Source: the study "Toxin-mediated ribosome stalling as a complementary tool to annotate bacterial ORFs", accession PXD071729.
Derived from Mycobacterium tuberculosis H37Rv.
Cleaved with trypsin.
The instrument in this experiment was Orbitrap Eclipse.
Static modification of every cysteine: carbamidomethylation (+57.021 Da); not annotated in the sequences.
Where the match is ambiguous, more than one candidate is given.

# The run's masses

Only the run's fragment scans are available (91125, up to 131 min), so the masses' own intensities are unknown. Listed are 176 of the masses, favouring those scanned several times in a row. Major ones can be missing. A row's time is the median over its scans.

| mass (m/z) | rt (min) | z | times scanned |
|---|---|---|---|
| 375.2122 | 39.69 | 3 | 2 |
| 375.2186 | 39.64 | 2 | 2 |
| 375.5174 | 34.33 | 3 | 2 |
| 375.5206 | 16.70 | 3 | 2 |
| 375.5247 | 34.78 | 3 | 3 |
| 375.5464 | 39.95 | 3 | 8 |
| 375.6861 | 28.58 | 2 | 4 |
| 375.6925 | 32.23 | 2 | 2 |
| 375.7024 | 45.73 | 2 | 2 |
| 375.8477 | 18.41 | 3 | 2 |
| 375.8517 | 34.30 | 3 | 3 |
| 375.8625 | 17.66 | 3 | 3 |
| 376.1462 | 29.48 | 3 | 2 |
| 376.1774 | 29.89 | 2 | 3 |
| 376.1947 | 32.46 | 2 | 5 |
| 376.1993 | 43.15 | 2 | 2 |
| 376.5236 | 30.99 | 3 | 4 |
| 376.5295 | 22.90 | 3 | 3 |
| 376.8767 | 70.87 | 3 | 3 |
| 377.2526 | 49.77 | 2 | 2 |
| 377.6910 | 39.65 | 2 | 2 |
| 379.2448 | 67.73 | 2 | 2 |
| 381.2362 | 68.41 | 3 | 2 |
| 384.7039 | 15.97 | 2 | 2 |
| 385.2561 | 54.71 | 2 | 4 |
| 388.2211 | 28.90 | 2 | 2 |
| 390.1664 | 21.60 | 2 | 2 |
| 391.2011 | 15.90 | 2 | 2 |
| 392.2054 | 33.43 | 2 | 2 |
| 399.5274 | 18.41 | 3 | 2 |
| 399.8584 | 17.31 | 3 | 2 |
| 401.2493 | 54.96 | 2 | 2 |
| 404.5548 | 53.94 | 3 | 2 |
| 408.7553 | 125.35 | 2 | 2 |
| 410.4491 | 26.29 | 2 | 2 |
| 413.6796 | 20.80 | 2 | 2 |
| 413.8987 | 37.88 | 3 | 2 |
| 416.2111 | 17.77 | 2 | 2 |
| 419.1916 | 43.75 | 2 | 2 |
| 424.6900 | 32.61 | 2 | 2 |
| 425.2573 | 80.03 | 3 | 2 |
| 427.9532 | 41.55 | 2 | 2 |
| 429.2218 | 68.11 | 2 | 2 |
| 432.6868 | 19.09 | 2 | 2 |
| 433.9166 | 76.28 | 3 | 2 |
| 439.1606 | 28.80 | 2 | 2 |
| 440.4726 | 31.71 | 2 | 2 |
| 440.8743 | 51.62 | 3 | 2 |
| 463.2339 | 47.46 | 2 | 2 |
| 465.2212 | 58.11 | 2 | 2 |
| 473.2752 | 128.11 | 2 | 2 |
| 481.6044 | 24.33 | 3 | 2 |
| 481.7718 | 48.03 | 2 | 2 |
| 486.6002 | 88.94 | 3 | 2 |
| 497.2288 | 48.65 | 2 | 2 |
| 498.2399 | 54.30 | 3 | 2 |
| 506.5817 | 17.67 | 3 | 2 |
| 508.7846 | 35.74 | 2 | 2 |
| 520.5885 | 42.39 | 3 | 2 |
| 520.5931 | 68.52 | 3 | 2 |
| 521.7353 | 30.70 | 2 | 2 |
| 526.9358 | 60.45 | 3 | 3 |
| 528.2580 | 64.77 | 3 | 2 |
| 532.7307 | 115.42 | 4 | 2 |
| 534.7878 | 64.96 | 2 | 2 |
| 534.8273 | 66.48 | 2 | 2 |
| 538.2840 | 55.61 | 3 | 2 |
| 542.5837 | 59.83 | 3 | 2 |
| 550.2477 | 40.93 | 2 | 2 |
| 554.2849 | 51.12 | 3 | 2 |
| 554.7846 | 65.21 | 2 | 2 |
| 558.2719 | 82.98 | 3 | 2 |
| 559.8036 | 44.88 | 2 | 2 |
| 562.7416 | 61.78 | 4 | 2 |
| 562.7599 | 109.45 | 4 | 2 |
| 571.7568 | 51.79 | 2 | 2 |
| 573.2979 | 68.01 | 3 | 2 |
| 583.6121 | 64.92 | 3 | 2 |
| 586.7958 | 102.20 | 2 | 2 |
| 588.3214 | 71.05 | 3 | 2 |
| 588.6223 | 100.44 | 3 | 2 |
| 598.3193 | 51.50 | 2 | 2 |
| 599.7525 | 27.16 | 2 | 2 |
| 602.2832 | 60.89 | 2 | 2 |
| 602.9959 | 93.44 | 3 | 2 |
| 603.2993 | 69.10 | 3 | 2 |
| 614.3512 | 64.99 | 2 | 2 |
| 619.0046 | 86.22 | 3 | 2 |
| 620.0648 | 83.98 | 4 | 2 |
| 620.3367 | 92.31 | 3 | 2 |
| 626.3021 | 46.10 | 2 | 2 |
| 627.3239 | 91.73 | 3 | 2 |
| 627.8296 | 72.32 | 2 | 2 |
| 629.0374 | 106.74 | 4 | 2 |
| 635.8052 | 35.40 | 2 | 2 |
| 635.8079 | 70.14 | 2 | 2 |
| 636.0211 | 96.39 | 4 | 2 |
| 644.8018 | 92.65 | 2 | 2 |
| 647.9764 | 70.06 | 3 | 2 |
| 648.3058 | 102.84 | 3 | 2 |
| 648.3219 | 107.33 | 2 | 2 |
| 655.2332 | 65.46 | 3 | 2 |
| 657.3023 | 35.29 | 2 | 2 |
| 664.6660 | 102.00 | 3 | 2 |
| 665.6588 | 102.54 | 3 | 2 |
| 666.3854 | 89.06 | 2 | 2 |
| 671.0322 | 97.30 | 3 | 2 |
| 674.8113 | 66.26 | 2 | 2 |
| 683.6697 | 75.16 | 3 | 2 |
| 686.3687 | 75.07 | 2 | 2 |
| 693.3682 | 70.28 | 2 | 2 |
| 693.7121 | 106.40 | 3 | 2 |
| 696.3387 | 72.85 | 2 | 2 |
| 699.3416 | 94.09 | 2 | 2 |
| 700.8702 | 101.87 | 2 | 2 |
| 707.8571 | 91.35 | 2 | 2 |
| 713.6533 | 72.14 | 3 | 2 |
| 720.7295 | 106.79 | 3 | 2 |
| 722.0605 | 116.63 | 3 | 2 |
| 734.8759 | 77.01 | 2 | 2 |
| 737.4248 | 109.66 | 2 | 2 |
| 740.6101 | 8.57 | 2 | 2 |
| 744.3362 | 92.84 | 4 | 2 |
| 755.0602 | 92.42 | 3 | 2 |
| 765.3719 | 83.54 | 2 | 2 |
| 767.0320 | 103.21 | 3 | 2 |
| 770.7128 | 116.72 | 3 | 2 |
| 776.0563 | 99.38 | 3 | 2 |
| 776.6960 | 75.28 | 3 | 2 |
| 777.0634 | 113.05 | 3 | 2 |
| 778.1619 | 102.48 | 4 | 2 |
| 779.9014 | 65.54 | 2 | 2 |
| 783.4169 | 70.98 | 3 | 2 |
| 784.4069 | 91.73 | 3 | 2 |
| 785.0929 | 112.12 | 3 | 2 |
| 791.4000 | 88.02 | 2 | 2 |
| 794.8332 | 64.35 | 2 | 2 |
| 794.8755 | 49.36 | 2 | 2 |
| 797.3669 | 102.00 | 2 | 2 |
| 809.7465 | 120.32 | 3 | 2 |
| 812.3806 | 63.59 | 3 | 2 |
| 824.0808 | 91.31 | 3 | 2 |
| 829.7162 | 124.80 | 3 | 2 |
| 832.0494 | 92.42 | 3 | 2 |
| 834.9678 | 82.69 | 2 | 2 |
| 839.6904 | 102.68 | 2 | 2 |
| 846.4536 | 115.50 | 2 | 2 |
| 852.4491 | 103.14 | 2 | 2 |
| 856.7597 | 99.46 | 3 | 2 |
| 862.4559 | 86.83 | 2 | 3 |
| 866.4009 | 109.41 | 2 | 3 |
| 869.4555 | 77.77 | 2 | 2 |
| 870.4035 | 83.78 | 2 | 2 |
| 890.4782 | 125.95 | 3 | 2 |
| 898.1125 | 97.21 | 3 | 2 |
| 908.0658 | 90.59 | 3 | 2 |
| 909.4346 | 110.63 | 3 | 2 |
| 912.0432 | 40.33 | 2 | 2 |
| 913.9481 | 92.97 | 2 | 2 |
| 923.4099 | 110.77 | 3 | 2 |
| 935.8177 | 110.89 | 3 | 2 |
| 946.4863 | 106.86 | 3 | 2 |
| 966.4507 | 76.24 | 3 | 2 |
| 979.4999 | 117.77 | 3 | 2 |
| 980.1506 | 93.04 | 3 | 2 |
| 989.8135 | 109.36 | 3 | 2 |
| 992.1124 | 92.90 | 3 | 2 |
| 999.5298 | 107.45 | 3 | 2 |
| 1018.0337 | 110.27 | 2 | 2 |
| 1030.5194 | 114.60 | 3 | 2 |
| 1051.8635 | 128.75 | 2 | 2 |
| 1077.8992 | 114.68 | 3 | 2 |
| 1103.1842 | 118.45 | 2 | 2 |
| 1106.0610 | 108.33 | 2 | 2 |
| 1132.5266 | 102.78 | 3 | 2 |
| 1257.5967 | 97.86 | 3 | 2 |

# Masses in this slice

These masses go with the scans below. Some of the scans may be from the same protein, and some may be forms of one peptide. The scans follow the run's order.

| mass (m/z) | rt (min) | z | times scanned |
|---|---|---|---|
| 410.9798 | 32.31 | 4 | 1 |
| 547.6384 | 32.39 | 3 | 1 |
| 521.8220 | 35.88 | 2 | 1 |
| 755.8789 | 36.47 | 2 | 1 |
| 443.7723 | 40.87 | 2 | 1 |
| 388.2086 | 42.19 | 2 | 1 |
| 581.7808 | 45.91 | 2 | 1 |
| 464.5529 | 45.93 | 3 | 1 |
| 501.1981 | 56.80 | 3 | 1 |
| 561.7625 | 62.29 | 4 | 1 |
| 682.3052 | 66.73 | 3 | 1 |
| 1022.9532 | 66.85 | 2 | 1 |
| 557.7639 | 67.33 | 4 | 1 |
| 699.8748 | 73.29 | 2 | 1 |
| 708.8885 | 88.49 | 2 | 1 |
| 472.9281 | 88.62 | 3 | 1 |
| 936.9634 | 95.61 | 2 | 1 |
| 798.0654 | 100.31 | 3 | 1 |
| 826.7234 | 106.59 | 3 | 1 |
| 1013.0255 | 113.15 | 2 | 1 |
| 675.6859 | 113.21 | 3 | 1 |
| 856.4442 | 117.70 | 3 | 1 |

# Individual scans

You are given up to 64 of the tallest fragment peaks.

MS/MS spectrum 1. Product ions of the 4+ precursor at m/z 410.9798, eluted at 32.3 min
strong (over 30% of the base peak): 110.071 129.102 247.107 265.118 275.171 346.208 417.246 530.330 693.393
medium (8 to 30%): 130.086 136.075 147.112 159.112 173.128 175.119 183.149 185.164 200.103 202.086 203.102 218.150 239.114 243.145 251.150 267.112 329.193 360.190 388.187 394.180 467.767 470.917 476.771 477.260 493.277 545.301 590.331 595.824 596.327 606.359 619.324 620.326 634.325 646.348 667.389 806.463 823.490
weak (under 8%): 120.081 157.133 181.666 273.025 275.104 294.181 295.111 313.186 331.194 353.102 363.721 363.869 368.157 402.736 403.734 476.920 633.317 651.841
Sequences that fit:
* VLHTTHEPLQRPGR	99%
Protein: Probable chromosome partitioning protein ParA (parA, Q1LVD4)
Peak identities: y1 = 175.119 | y3 = 329.193 | y6++ = 363.721 | y7 = 823.490 | y7+++ = 275.171 | y8++ = 476.771 | y9++ = 545.301 | y9+++ = 363.869 | y10++ = 595.824 | y11++ = 646.348 | y12+++ = 476.920 | y5-NH3 = 596.327 | y7-NH3 = 806.463 | y7-NH3++ = 403.734 | y8-H2O++ = 467.767 | a2 = 185.164 | int(THE) = 368.157 | imm H = 110.071
Likely also present: EYLAAGAK (2+, m/z 411.72): y1 = 147.112 | y2 = 218.150 | y4 = 346.208 | y5 = 417.246 | y6 = 530.330 | y7 = 693.393

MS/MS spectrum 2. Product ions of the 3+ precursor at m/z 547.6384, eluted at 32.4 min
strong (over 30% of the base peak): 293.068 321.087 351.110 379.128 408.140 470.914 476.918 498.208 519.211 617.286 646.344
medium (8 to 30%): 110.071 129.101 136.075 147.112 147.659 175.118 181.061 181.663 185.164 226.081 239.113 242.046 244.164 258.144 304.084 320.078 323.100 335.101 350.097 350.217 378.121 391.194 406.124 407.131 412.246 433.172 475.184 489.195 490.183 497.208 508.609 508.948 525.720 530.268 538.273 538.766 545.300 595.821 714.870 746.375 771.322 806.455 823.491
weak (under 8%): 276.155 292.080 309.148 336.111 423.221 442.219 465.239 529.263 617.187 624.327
Same neutral mass as scan 1, at another charge and at about the same time. Recurring here: that scan's y1, y7, y9++, y10++, y11++ and y12+++.
Sequences that fit:
* VLHTTHEPLQRPGR	90%
Protein: Probable chromosome partitioning protein ParA (parA, Q1LVD4)
Peak identities: y1 = 175.118 | y7 = 823.491 | y7++ = 412.246 | y9++ = 545.300 | y10++ = 595.821 | y11++ = 646.344 | y12++ = 714.870 | y12+++ = 476.918 | b3 = 350.217 | y7-NH3 = 806.455 | a2 = 185.164 | imm H = 110.071

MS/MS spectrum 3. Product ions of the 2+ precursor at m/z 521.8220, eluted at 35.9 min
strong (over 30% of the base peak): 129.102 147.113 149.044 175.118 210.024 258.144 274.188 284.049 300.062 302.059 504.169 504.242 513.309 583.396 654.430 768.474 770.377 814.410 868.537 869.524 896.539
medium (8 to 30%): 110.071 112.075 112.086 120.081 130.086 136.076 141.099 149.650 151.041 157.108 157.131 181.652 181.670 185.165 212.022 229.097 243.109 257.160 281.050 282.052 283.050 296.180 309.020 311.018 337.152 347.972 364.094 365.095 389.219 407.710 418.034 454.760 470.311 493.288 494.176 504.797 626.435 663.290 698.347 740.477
Sequences that fit:
* RVLTIANQK	99%
Protein: Probable chromosome partitioning protein ParA (parA, Q1LVD4)
Peak identities: y1 = 147.113 | y3 = 389.219 | b4 = 470.311 | b5 = 583.396 | b6 = 654.430 | b7 = 768.474 | b8 = 896.539 | y1-H2O = 129.102 | y1-NH3 = 130.086 | y2-H2O = 257.160 | y2-NH3 = 258.144 | y8-H2O = 868.537 | y8-NH3 = 869.524 | a6 = 626.435 | a7 = 740.477 | parent-NH3++ = 513.309 | imm R-NH3 = 112.086

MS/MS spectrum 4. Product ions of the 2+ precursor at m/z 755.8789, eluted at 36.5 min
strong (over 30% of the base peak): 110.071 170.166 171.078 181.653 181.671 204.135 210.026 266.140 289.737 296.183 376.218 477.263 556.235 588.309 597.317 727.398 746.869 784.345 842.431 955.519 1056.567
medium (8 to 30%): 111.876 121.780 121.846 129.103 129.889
Sequences that fit:
* STEHTIDIHTTAGK	99%
Protein: Biotin-dependent acetyl-/propionyl-coenzyme A carboxylase beta5 subunit (accD5, P9WQH7)
Peak identities: y2 = 204.135 | y4 = 376.218 | y5 = 477.263 | y8 = 842.431 | y9 = 955.519 | y10 = 1056.567 | y11++ = 597.317 | b5 = 556.235 | b7 = 784.345 | y1-H2O = 129.103 | y11-H2O++ = 588.309 | b2-H2O = 171.078 | parent-H2O++ = 746.869 | imm H = 110.071

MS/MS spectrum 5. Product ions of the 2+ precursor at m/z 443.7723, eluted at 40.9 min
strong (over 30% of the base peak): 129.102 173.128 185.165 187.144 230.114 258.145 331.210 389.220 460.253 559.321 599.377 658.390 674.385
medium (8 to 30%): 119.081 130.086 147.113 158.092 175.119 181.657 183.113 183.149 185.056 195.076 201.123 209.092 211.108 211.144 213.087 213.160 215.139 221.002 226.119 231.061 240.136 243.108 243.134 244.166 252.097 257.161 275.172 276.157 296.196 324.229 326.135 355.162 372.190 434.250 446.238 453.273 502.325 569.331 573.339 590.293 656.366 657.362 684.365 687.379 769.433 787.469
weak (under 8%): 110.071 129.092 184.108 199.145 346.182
Sequences that fit:
* VLTIANQK	99%
Protein: Probable chromosome partitioning protein ParA (parA, Q1LVD4)
Peak identities: y1 = 147.113 | y2 = 275.172 | y3 = 389.220 | y4 = 460.253 | y5 = 573.339 | y6 = 674.385 | y7 = 787.469 | b2 = 213.160 | y1-H2O = 129.102 | y1-NH3 = 130.086 | y2-H2O = 257.161 | y2-NH3 = 258.145 | y3-NH3 = 372.190 | y6-H2O = 656.366 | y6-NH3 = 657.362 | b3-H2O = 296.196 | a2 = 185.165

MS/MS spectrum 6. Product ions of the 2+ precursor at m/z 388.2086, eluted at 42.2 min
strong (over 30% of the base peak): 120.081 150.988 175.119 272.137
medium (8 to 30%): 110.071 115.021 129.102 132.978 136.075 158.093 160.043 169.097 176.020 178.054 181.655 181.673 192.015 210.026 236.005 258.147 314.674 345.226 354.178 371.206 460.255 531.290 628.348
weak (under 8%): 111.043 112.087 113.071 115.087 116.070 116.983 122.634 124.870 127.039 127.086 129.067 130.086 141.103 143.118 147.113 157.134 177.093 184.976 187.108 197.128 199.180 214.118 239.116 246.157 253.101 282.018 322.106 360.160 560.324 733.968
Sequences that fit:
* FPADVAR	99%
Protein: Precorrin-8X methylmutase (cobH, P9WP87)
Peak identities: y1 = 175.119 | y2 = 246.157 | y3 = 345.226 | y4 = 460.255 | y5 = 531.290 | y6 = 628.348 | y6++ = 314.674 | y1-NH3 = 158.093 | imm R-NH3 = 112.087 | imm F = 120.081

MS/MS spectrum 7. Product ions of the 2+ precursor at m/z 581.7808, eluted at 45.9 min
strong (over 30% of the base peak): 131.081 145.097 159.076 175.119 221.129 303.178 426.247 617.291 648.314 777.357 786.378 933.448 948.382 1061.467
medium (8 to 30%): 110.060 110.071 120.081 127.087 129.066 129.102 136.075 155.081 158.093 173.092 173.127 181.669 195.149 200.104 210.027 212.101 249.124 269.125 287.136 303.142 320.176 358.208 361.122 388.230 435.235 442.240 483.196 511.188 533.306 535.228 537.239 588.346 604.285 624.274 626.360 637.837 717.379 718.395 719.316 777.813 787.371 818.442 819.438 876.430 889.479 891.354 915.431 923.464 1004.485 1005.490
Sequences that fit:
* SAAGVELCAER	99%
Protein: Precorrin-8X methylmutase (cobH, P9WP87)
Peak identities: y1 = 175.119 | y4 = 535.228 | y5 = 648.314 | y6 = 777.357 | y7 = 876.430 | y8 = 933.448 | y9 = 1004.485 | b2 = 159.076 | b4 = 287.136 | y1-NH3 = 158.093 | y8-H2O = 915.431 | b3-H2O = 212.101 | b4-H2O = 269.125 | a2 = 131.081 | int(AAG) = 200.104

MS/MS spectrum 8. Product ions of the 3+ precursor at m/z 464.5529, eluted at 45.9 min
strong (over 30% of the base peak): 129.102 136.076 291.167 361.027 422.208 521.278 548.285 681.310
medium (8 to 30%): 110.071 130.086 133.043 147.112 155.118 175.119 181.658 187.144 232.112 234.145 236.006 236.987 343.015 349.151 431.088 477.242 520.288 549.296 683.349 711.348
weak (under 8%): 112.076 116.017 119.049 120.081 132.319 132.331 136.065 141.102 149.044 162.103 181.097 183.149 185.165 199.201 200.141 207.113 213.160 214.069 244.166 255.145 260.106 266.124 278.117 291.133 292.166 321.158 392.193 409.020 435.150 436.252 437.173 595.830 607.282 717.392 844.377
Sequences that fit:
* KAYGGAYCVMGSK	99%
Protein: Biotin-dependent acetyl-/propionyl-coenzyme A carboxylase beta5 subunit (accD5, P9WQH7)
Peak identities: y1 = 147.112 | y2 = 234.145 | y3 = 291.167 | y4 = 422.208 | y5 = 521.278 | y6 = 681.310 | y7 = 844.377 | b2 = 200.141 | b5 = 477.242 | b6 = 548.285 | b7 = 711.348 | y1-H2O = 129.102 | y1-NH3 = 130.086 | a6 = 520.288 | a7 = 683.349 | int(CV-CO) = 232.112 | int(CV) = 260.106 | int(YGG) = 278.117 | int(AYGG) = 349.151 | imm C(cam) = 133.043 | imm Y = 136.076

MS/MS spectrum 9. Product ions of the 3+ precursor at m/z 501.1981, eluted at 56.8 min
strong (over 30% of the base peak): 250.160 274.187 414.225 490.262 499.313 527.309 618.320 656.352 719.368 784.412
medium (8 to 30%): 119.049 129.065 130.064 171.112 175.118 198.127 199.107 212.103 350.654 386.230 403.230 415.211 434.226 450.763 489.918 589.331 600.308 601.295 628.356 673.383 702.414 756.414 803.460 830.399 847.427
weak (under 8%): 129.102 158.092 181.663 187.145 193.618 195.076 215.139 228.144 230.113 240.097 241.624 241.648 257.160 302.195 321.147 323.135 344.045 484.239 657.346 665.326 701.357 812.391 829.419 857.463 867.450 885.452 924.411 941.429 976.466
Sequences that fit: not identified

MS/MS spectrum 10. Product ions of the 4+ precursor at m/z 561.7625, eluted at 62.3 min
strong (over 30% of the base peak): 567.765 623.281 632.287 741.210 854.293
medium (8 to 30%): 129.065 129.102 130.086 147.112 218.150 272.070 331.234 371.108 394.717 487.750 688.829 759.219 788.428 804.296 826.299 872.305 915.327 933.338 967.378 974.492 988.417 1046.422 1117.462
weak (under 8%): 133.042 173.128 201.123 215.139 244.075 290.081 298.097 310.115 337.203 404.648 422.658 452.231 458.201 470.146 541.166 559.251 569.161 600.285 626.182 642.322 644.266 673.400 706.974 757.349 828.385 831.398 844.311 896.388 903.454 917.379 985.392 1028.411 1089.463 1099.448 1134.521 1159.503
Sequences that fit:
* TVTGEEVTM(+15.99)EELGGAHTHMAK	45%
* TVTGEEVTMEELGGAHTHM(+15.99)AK	15%
Protein: Biotin-dependent acetyl-/propionyl-coenzyme A carboxylase beta5 subunit (accD5, P9WQH7), if the peptide is right
Peak identities (best match): y1 = 147.112 | y2 = 218.150 | b2 = 201.123 | y1-H2O = 129.102 | y1-NH3 = 130.086 | y11-NH3 = 1134.521 | y11-NH3++ = 567.765 | y12-NH3++ = 632.287 | a2 = 173.128
Likely also present: ECCHGDLLECADDRADLAK (4+, m/z 562.74): b2 = 290.081 | y3 = 331.234 | y6 = 673.400 | b6 = 759.219 | y7 = 788.428 | b7 = 872.305 | y8 = 903.454 | y9 = 974.492 | b8 = 985.392

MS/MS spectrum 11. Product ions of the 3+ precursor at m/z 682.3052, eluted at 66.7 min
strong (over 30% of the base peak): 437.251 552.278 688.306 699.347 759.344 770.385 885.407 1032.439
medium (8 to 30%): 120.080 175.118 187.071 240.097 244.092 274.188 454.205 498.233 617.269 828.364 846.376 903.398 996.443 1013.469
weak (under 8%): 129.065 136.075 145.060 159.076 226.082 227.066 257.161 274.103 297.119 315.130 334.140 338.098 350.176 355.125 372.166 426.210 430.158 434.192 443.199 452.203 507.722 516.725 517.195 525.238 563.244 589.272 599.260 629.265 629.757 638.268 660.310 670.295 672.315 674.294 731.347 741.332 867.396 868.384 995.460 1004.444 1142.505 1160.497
Sequences that fit:
* SGTAHYAASGEQDAFDYVR	99%
Protein: Biotin-dependent acetyl-/propionyl-coenzyme A carboxylase beta5 subunit (accD5, P9WQH7)
Peak identities: y1 = 175.118 | y2 = 274.188 | y3 = 437.251 | y4 = 552.278 | y5 = 699.347 | y5++ = 350.176 | y6 = 770.385 | y7 = 885.407 | y8 = 1013.469 | y9 = 1142.505 | b2 = 145.060 | b5 = 454.205 | b6 = 617.269 | b7 = 688.306 | b8 = 759.344 | b9 = 846.376 | b10 = 903.398 | b10++ = 452.203 | b11 = 1032.439 | b11++ = 516.725 | b12 = 1160.497 | b13++ = 638.268 | y2-NH3 = 257.161 | y7-H2O = 867.396 | y7-NH3 = 868.384 | y8-H2O = 995.460 | y8-NH3 = 996.443 | y8-H2O++ = 498.233 | y9-NH3++ = 563.244 | b6-H2O = 599.260 | b7-H2O = 670.295 | b8-H2O = 741.332 | b9-H2O = 828.364 | b10-H2O++ = 443.199 | b11-H2O++ = 507.722 | b13-H2O++ = 629.265 | b13-NH3++ = 629.757 | a5 = 426.210 | a6 = 589.272 | a7 = 660.310 | a8 = 731.347 | a11 = 1004.444 | int(GT) = 159.076 | int(GE) = 187.071 | int(QD) = 244.092 | int(SGE) = 274.103 | int(GEQ-H2O) = 297.119 | int(GEQ) = 315.130 | int(DAF) = 334.140 | int(AHY) = 372.166 | int(GEQD) = 430.158 | int(FDYV) = 525.238 | imm F = 120.080 | imm Y = 136.075

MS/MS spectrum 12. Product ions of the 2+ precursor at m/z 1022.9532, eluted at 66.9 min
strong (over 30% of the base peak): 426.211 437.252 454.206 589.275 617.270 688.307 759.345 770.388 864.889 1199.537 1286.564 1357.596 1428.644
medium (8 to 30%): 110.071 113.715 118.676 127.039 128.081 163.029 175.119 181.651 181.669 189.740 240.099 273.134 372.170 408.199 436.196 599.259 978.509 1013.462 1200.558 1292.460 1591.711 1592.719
Same neutral mass as scan 11, in a different charge state and at about the same time. Shared peaks include scan 11's b5, b6, b7, b8, y1, y3, y6 and y8.
Sequences that fit:
* SGTAHYAASGEQDAFDYVR	99%
Protein: Biotin-dependent acetyl-/propionyl-coenzyme A carboxylase beta5 subunit (accD5, P9WQH7)
Peak identities: y1 = 175.119 | y3 = 437.252 | y6 = 770.388 | y8 = 1013.462 | y10 = 1199.537 | y11 = 1286.564 | y12 = 1357.596 | y13 = 1428.644 | y14 = 1591.711 | y15++ = 864.889 | b5 = 454.206 | b6 = 617.270 | b7 = 688.307 | b8 = 759.345 | b5-H2O = 436.196 | b6-H2O = 599.259 | a5 = 426.211 | a6 = 589.275 | int(AHY) = 372.170 | imm H = 110.071 | y14 13C = 1592.719

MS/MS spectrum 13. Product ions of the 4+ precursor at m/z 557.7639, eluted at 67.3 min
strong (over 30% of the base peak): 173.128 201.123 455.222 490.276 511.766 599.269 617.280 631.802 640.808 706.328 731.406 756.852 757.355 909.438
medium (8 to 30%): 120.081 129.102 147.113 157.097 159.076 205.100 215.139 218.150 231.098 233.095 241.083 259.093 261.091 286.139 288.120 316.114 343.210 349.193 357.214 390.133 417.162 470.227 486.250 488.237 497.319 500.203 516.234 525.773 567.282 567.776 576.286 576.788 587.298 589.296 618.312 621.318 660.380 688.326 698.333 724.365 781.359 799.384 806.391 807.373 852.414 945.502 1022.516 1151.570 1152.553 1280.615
Sequences that fit:
* TVTGEEVTMEELGGAHTHMAK	99%
Protein: Biotin-dependent acetyl-/propionyl-coenzyme A carboxylase beta5 subunit (accD5, P9WQH7)
Peak identities: y1 = 147.113 | y2 = 218.150 | y3 = 349.193 | y4 = 486.250 | y5 = 587.298 | y6 = 724.365 | y8 = 852.414 | y9 = 909.438 | y9++ = 455.222 | y10 = 1022.516 | y10++ = 511.766 | y11 = 1151.570 | y11++ = 576.286 | y12 = 1280.615 | y12++ = 640.808 | y13++ = 706.328 | y14++ = 756.852 | y15++ = 806.391 | b2 = 201.123 | b5 = 488.237 | b6 = 617.280 | y1-H2O = 129.102 | y11-H2O++ = 567.282 | y11-NH3++ = 567.776 | y12-H2O++ = 631.802 | b5-H2O = 470.227 | b6-H2O = 599.269 | b7-H2O = 698.333 | b8-H2O = 799.384 | a2 = 173.128 | int(TG) = 159.076 | int(TM-CO) = 205.100 | int(EE-CO) = 231.098 | int(TM) = 233.095 | int(EE-H2O) = 241.083 | int(EE) = 259.093 | int(ME) = 261.091 | int(TGE) = 288.120 | int(GEE) = 316.114 | int(MEE) = 390.133 | int(TGEE) = 417.162 | y11++ 13C = 576.788 | y14++ 13C = 757.355

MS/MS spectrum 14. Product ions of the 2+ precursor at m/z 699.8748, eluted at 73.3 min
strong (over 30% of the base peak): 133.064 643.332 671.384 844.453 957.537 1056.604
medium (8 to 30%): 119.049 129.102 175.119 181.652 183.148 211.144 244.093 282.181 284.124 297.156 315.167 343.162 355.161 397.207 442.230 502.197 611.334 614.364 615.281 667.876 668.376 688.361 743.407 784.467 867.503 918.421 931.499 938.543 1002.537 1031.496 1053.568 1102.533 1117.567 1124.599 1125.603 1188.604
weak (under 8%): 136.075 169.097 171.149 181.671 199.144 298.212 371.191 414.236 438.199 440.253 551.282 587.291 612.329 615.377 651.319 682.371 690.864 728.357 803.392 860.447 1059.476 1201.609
Sequences that fit:
* LPADAM(+15.99)LPGATGLR	99%
Protein: Acyl-CoA dehydrogenase FadE7 (fadE7, P95208)
Peak identities: y1 = 175.119 | y7 = 671.384 | y8 = 784.467 | y9 = 931.499 | y10 = 1002.537 | y11 = 1117.567 | y12 = 1188.604 | y13++ = 643.332 | b2 = 211.144 | b3 = 282.181 | b4 = 397.207 | b6 = 615.281 | b7 = 728.357 | y9-CH4SO = 867.503 | y10-CH4SO = 938.543 | y11-CH4SO = 1053.568 | y12-CH4SO = 1124.599 | y13-CH4SO++ = 611.334 | b6-CH4SO = 551.282 | a2 = 183.148 | parent-CH4SO++ = 667.876 | parent-H2O++ = 690.864 | int(PAD) = 284.124 | int(PADA) = 355.161 | int(PADAM(+15.99)) = 502.197 | parent-CH4SO++ 13C = 668.376 | y12-CH4SO 13C = 1125.603
Likely also present: ADGVVITEPLAGTR (2+, m/z 699.88): b3 = 244.093 | b4 = 343.162 | b5 = 442.230 | y6 = 614.364 | y7 = 743.407 | y8 = 844.453 | y9 = 957.537 | y10 = 1056.604

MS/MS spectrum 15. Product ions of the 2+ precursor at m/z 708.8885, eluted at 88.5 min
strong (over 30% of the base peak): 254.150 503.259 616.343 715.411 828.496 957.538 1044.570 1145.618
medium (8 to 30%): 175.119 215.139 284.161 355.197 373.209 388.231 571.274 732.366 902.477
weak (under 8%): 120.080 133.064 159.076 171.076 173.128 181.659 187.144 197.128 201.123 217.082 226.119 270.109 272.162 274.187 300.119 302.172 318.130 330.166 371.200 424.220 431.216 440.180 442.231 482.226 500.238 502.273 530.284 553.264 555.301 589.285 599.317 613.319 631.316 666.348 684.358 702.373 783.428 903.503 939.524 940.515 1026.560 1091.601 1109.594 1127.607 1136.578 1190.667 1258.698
Sequences that fit:
* ASITSELVLDNVR	99%
Protein: Acyl-CoA dehydrogenase FadE7 (fadE7, P95208)
Peak identities: y1 = 175.119 | y2 = 274.187 | y3 = 388.231 | y4 = 503.259 | y5 = 616.343 | y6 = 715.411 | y7 = 828.496 | y8 = 957.538 | y9 = 1044.570 | y10 = 1145.618 | y11 = 1258.698 | b2 = 159.076 | b3 = 272.162 | b4 = 373.209 | b6 = 589.285 | b7 = 702.373 | y5-NH3 = 599.317 | y8-H2O = 939.524 | y8-NH3 = 940.515 | y9-H2O = 1026.560 | y10-H2O = 1127.607 | b3-H2O = 254.150 | b4-H2O = 355.197 | b5-H2O = 442.231 | b6-H2O = 571.274 | b7-H2O = 684.358 | b8-H2O = 783.428 | int(SI-CO) = 173.128 | int(IT-CO) = 187.144 | int(IT-H2O) = 197.128 | int(SI) = 201.123 | int(IT) = 215.139 | int(SE) = 217.082 | int(SIT-H2O) = 284.161 | int(TSE-H2O) = 300.119 | int(SIT) = 302.172 | int(TSE) = 318.130 | int(SEL) = 330.166 | int(ITSE) = 431.216
Likely also present: ATFCQPNVASFGLTEQQAR (3+, m/z 709.01): y4 = 502.273 | y5 = 631.316 | y6 = 732.366 | y10 = 1136.578

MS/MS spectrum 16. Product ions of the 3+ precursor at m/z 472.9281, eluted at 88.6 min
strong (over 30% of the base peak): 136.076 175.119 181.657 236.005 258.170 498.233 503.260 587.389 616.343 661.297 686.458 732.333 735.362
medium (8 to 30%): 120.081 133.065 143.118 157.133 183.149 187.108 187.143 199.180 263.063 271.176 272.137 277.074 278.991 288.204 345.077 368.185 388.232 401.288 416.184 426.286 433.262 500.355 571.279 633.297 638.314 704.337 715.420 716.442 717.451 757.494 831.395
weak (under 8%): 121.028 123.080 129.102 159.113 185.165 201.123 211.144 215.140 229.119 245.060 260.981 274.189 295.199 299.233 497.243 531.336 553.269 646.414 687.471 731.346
Same neutral mass as scan 15, in a different charge state and at about the same time. Recurring here: scan 15's y1, y2, y3, y4, y5 and y6.
Sequences that fit:
* ASITSELVLDNVR	99%
Protein: Acyl-CoA dehydrogenase FadE7 (fadE7, P95208)
Peak identities: y1 = 175.119 | y2 = 274.189 | y3 = 388.232 | y4 = 503.260 | y5 = 616.343 | y6 = 715.420 | b6-H2O = 571.279

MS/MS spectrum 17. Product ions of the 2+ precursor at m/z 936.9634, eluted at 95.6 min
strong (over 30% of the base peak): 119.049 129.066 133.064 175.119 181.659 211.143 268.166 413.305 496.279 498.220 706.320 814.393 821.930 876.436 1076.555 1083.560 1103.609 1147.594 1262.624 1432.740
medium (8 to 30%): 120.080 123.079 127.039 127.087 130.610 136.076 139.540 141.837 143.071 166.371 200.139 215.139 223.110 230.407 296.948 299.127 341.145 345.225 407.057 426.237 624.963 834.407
Sequences that fit:
* DDPLGLDASLSSDEIAVR	99%
Protein: Acyl-CoA dehydrogenase FadE7 (fadE7, P95208)
Peak identities: y1 = 175.119 | y3 = 345.225 | y8 = 876.436 | y10 = 1076.555 | y11 = 1147.594 | y12 = 1262.624 | y14 = 1432.740 | y16++ = 821.930 | b5 = 498.220 | int(PLG) = 268.166 | int(PLGLD) = 496.279

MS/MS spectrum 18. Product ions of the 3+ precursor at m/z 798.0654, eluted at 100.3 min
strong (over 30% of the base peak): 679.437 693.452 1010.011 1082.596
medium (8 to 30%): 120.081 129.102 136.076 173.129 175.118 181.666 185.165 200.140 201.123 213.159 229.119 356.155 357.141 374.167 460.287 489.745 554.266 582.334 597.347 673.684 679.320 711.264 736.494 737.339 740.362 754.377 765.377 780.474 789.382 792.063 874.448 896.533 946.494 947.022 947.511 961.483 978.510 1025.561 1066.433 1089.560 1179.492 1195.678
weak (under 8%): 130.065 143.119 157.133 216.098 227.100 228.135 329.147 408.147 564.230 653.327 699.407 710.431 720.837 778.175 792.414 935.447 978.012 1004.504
Sequences that fit:
* QSGTPSSYEM(+15.99)LIGEVSLHTALR	99%
Protein: Probable chromosome partitioning protein ParA (parA, Q1LVD4)
Peak identities: y1 = 175.118 | y4 = 460.287 | y5 = 597.347 | y6 = 710.431 | y8 = 896.533 | y10 = 1082.596 | y11 = 1195.678 | y15++ = 874.448 | y17++ = 961.483 | y18++ = 1010.011 | b2 = 216.098 | b4 = 374.167 | y18-CH4SO++ = 978.012 | b4-H2O = 356.155 | b4-NH3 = 357.141 | b11-H2O = 1179.492 | parent-H2O+++ = 792.063 | int(PSSYE) = 564.230 | int(PSSYEM(+15.99)) = 711.264 | imm Y = 136.076

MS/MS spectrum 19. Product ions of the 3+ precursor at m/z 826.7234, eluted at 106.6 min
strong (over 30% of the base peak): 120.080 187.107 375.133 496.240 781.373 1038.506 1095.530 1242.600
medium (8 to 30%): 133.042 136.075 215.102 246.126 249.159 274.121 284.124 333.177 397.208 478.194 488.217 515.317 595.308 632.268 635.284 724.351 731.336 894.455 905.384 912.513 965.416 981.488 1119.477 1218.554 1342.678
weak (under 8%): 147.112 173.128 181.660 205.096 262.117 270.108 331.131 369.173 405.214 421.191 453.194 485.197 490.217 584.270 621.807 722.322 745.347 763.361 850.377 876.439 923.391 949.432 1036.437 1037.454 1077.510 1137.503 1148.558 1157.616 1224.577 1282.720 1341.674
Sequences that fit:
* DVCIFSQDATVFGGSLGEVYGEK	99%
Protein: Biotin-dependent acetyl-/propionyl-coenzyme A carboxylase beta5 subunit (accD5, P9WQH7)
Peak identities: y1 = 147.112 | y3 = 333.177 | y4 = 496.240 | y5 = 595.308 | y6 = 724.351 | y7 = 781.373 | y8 = 894.455 | y9 = 981.488 | y10 = 1038.506 | y11 = 1095.530 | y12 = 1242.600 | y12++ = 621.807 | y13 = 1341.674 | b2 = 215.102 | b3 = 375.133 | b4 = 488.217 | b5 = 635.284 | b6 = 722.322 | b7 = 850.377 | b9 = 1036.437 | y7-H2O = 763.361 | y8-H2O = 876.439 | b10-H2O = 1119.477 | b11-H2O = 1218.554 | a2 = 187.107 | int(FG) = 205.096 | int(CI-CO) = 246.126 | int(FGG) = 262.117 | int(CI) = 274.121 | int(TVFG) = 405.214 | int(CIF) = 421.191 | int(FSQD) = 478.194 | imm F = 120.080 | imm C(cam) = 133.042 | imm Y = 136.075 | y13 13C = 1342.678

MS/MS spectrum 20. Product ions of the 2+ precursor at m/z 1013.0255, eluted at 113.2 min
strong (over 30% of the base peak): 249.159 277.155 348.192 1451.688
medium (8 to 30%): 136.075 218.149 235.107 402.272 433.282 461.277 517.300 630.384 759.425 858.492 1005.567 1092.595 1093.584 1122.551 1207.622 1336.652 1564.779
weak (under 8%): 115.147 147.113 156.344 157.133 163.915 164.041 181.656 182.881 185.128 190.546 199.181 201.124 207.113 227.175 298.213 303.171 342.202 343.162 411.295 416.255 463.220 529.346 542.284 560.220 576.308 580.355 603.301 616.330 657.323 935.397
Sequences that fit:
* IYALLDEDSFVELDALAK	99%
Protein: Biotin-dependent acetyl-/propionyl-coenzyme A carboxylase beta5 subunit (accD5, P9WQH7)
Peak identities: y1 = 147.113 | y2 = 218.149 | y4 = 402.272 | y5 = 517.300 | y6 = 630.384 | y7 = 759.425 | y8 = 858.492 | y9 = 1005.567 | y10 = 1092.595 | y11 = 1207.622 | y12 = 1336.652 | y13 = 1451.688 | y14 = 1564.779 | b2 = 277.155 | b3 = 348.192 | b4 = 461.277 | y2-NH3 = 201.124 | a2 = 249.159 | a4 = 433.282 | int(AL-CO) = 157.133 | int(AL) = 185.128 | int(LL-CO) = 199.181 | int(YA-CO) = 207.113 | int(LL) = 227.175 | int(YA) = 235.107 | int(ALL) = 298.213 | int(LLD) = 342.202 | int(SFVE) = 463.220 | imm Y = 136.075

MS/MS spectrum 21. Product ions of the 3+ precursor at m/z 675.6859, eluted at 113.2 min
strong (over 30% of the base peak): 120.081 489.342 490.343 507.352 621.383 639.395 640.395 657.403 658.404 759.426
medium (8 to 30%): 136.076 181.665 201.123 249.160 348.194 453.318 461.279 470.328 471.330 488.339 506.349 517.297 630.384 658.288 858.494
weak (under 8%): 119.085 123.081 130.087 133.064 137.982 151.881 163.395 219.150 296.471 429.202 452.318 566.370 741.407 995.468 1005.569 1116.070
Same neutral mass as scan 20, in a different charge state and at about the same time. Recurring here: that scan's b3, b4, y5, y6, y7, y8 and y9.
Sequences that fit:
* IYALLDEDSFVELDALAK	90%
Protein: Biotin-dependent acetyl-/propionyl-coenzyme A carboxylase beta5 subunit (accD5, P9WQH7)
Peak identities: y5 = 517.297 | y6 = 630.384 | y7 = 759.426 | y8 = 858.494 | y9 = 1005.569 | b3 = 348.194 | b4 = 461.279 | y1-NH3 = 130.087 | y2-NH3 = 201.123 | y7-H2O = 741.407 | a2 = 249.160 | int(ELDA) = 429.202 | imm F = 120.081 | imm Y = 136.076

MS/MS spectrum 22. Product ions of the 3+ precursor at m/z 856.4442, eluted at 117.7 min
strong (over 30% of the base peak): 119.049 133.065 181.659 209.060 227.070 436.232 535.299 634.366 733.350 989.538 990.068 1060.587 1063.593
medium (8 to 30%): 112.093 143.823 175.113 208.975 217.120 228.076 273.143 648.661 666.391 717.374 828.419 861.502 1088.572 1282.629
Sequences that fit:
* LLDDEFLEIQAGYAQNIVVGFGR	90%
Protein: Biotin-dependent acetyl-/propionyl-coenzyme A carboxylase beta5 subunit (accD5, P9WQH7)
Peak identities: y4 = 436.232 | y5 = 535.299 | y6 = 634.366 | y8 = 861.502 | y9 = 989.538 | y10 = 1060.587 | b6 = 733.350 | b9 = 1088.572 | b7-H2O = 828.419

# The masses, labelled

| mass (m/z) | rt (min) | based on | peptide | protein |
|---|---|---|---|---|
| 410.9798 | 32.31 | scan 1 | VLHTTHEPLQRPGR | parA |
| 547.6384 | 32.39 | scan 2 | VLHTTHEPLQRPGR | parA |
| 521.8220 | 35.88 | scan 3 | RVLTIANQK | parA |
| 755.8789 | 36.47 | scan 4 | STEHTIDIHTTAGK | accD5 |
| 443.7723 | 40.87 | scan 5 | VLTIANQK | parA |
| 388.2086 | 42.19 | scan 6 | FPADVAR | cobH |
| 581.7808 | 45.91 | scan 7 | SAAGVELCAER | cobH |
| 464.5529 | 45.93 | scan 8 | KAYGGAYCVMGSK | accD5 |
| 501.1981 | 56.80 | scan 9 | no label | - |
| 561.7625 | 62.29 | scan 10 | TVTGEEVTM(+15.99)EELGGAHTHMAK (only a guess) | accD5, if the peptide is right |
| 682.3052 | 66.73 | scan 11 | SGTAHYAASGEQDAFDYVR | accD5 |
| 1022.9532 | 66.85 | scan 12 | SGTAHYAASGEQDAFDYVR | accD5 |
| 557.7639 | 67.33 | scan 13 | TVTGEEVTMEELGGAHTHMAK | accD5 |
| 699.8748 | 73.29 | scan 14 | LPADAM(+15.99)LPGATGLR | fadE7 |
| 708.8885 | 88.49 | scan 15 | ASITSELVLDNVR | fadE7 |
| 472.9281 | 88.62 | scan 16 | ASITSELVLDNVR | fadE7 |
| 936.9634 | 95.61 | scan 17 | DDPLGLDASLSSDEIAVR | fadE7 |
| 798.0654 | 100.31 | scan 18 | QSGTPSSYEM(+15.99)LIGEVSLHTALR | parA |
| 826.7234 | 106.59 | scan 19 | DVCIFSQDATVFGGSLGEVYGEK | accD5 |
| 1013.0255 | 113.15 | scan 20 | IYALLDEDSFVELDALAK | accD5 |
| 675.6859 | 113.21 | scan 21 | IYALLDEDSFVELDALAK | accD5 |
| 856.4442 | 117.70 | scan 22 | LLDDEFLEIQAGYAQNIVVGFGR | accD5 |

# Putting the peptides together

- Scans 1, 2, 3, 5 and 18: 4 peptides of Probable chromosome partitioning protein ParA (parA, Q1LVD4). These scans cover residues 70-83, 85-93 and 137-158 of its 347 residues.
- Scans 4, 8, 11, 12, 13, 19, 20, 21 and 22: 7 peptides of Biotin-dependent acetyl-/propionyl-coenzyme A carboxylase beta5 subunit (accD5, P9WQH7). These scans cover residues 15-28, 63-80, 109-131, 224-263, 321-343 and 430-442 of its 548 residues. Scan 10 may belong here too.
- Scans 6 and 7: 2 peptides of Precorrin-8X methylmutase (cobH, P9WP87). These scans cover residues 28-34 and 115-125 of its 208 residues.
- Scans 14, 15, 16 and 17: 3 peptides of Acyl-CoA dehydrogenase FadE7 (fadE7, P95208). These scans cover residues 12-29 and 218-244 of its 395 residues.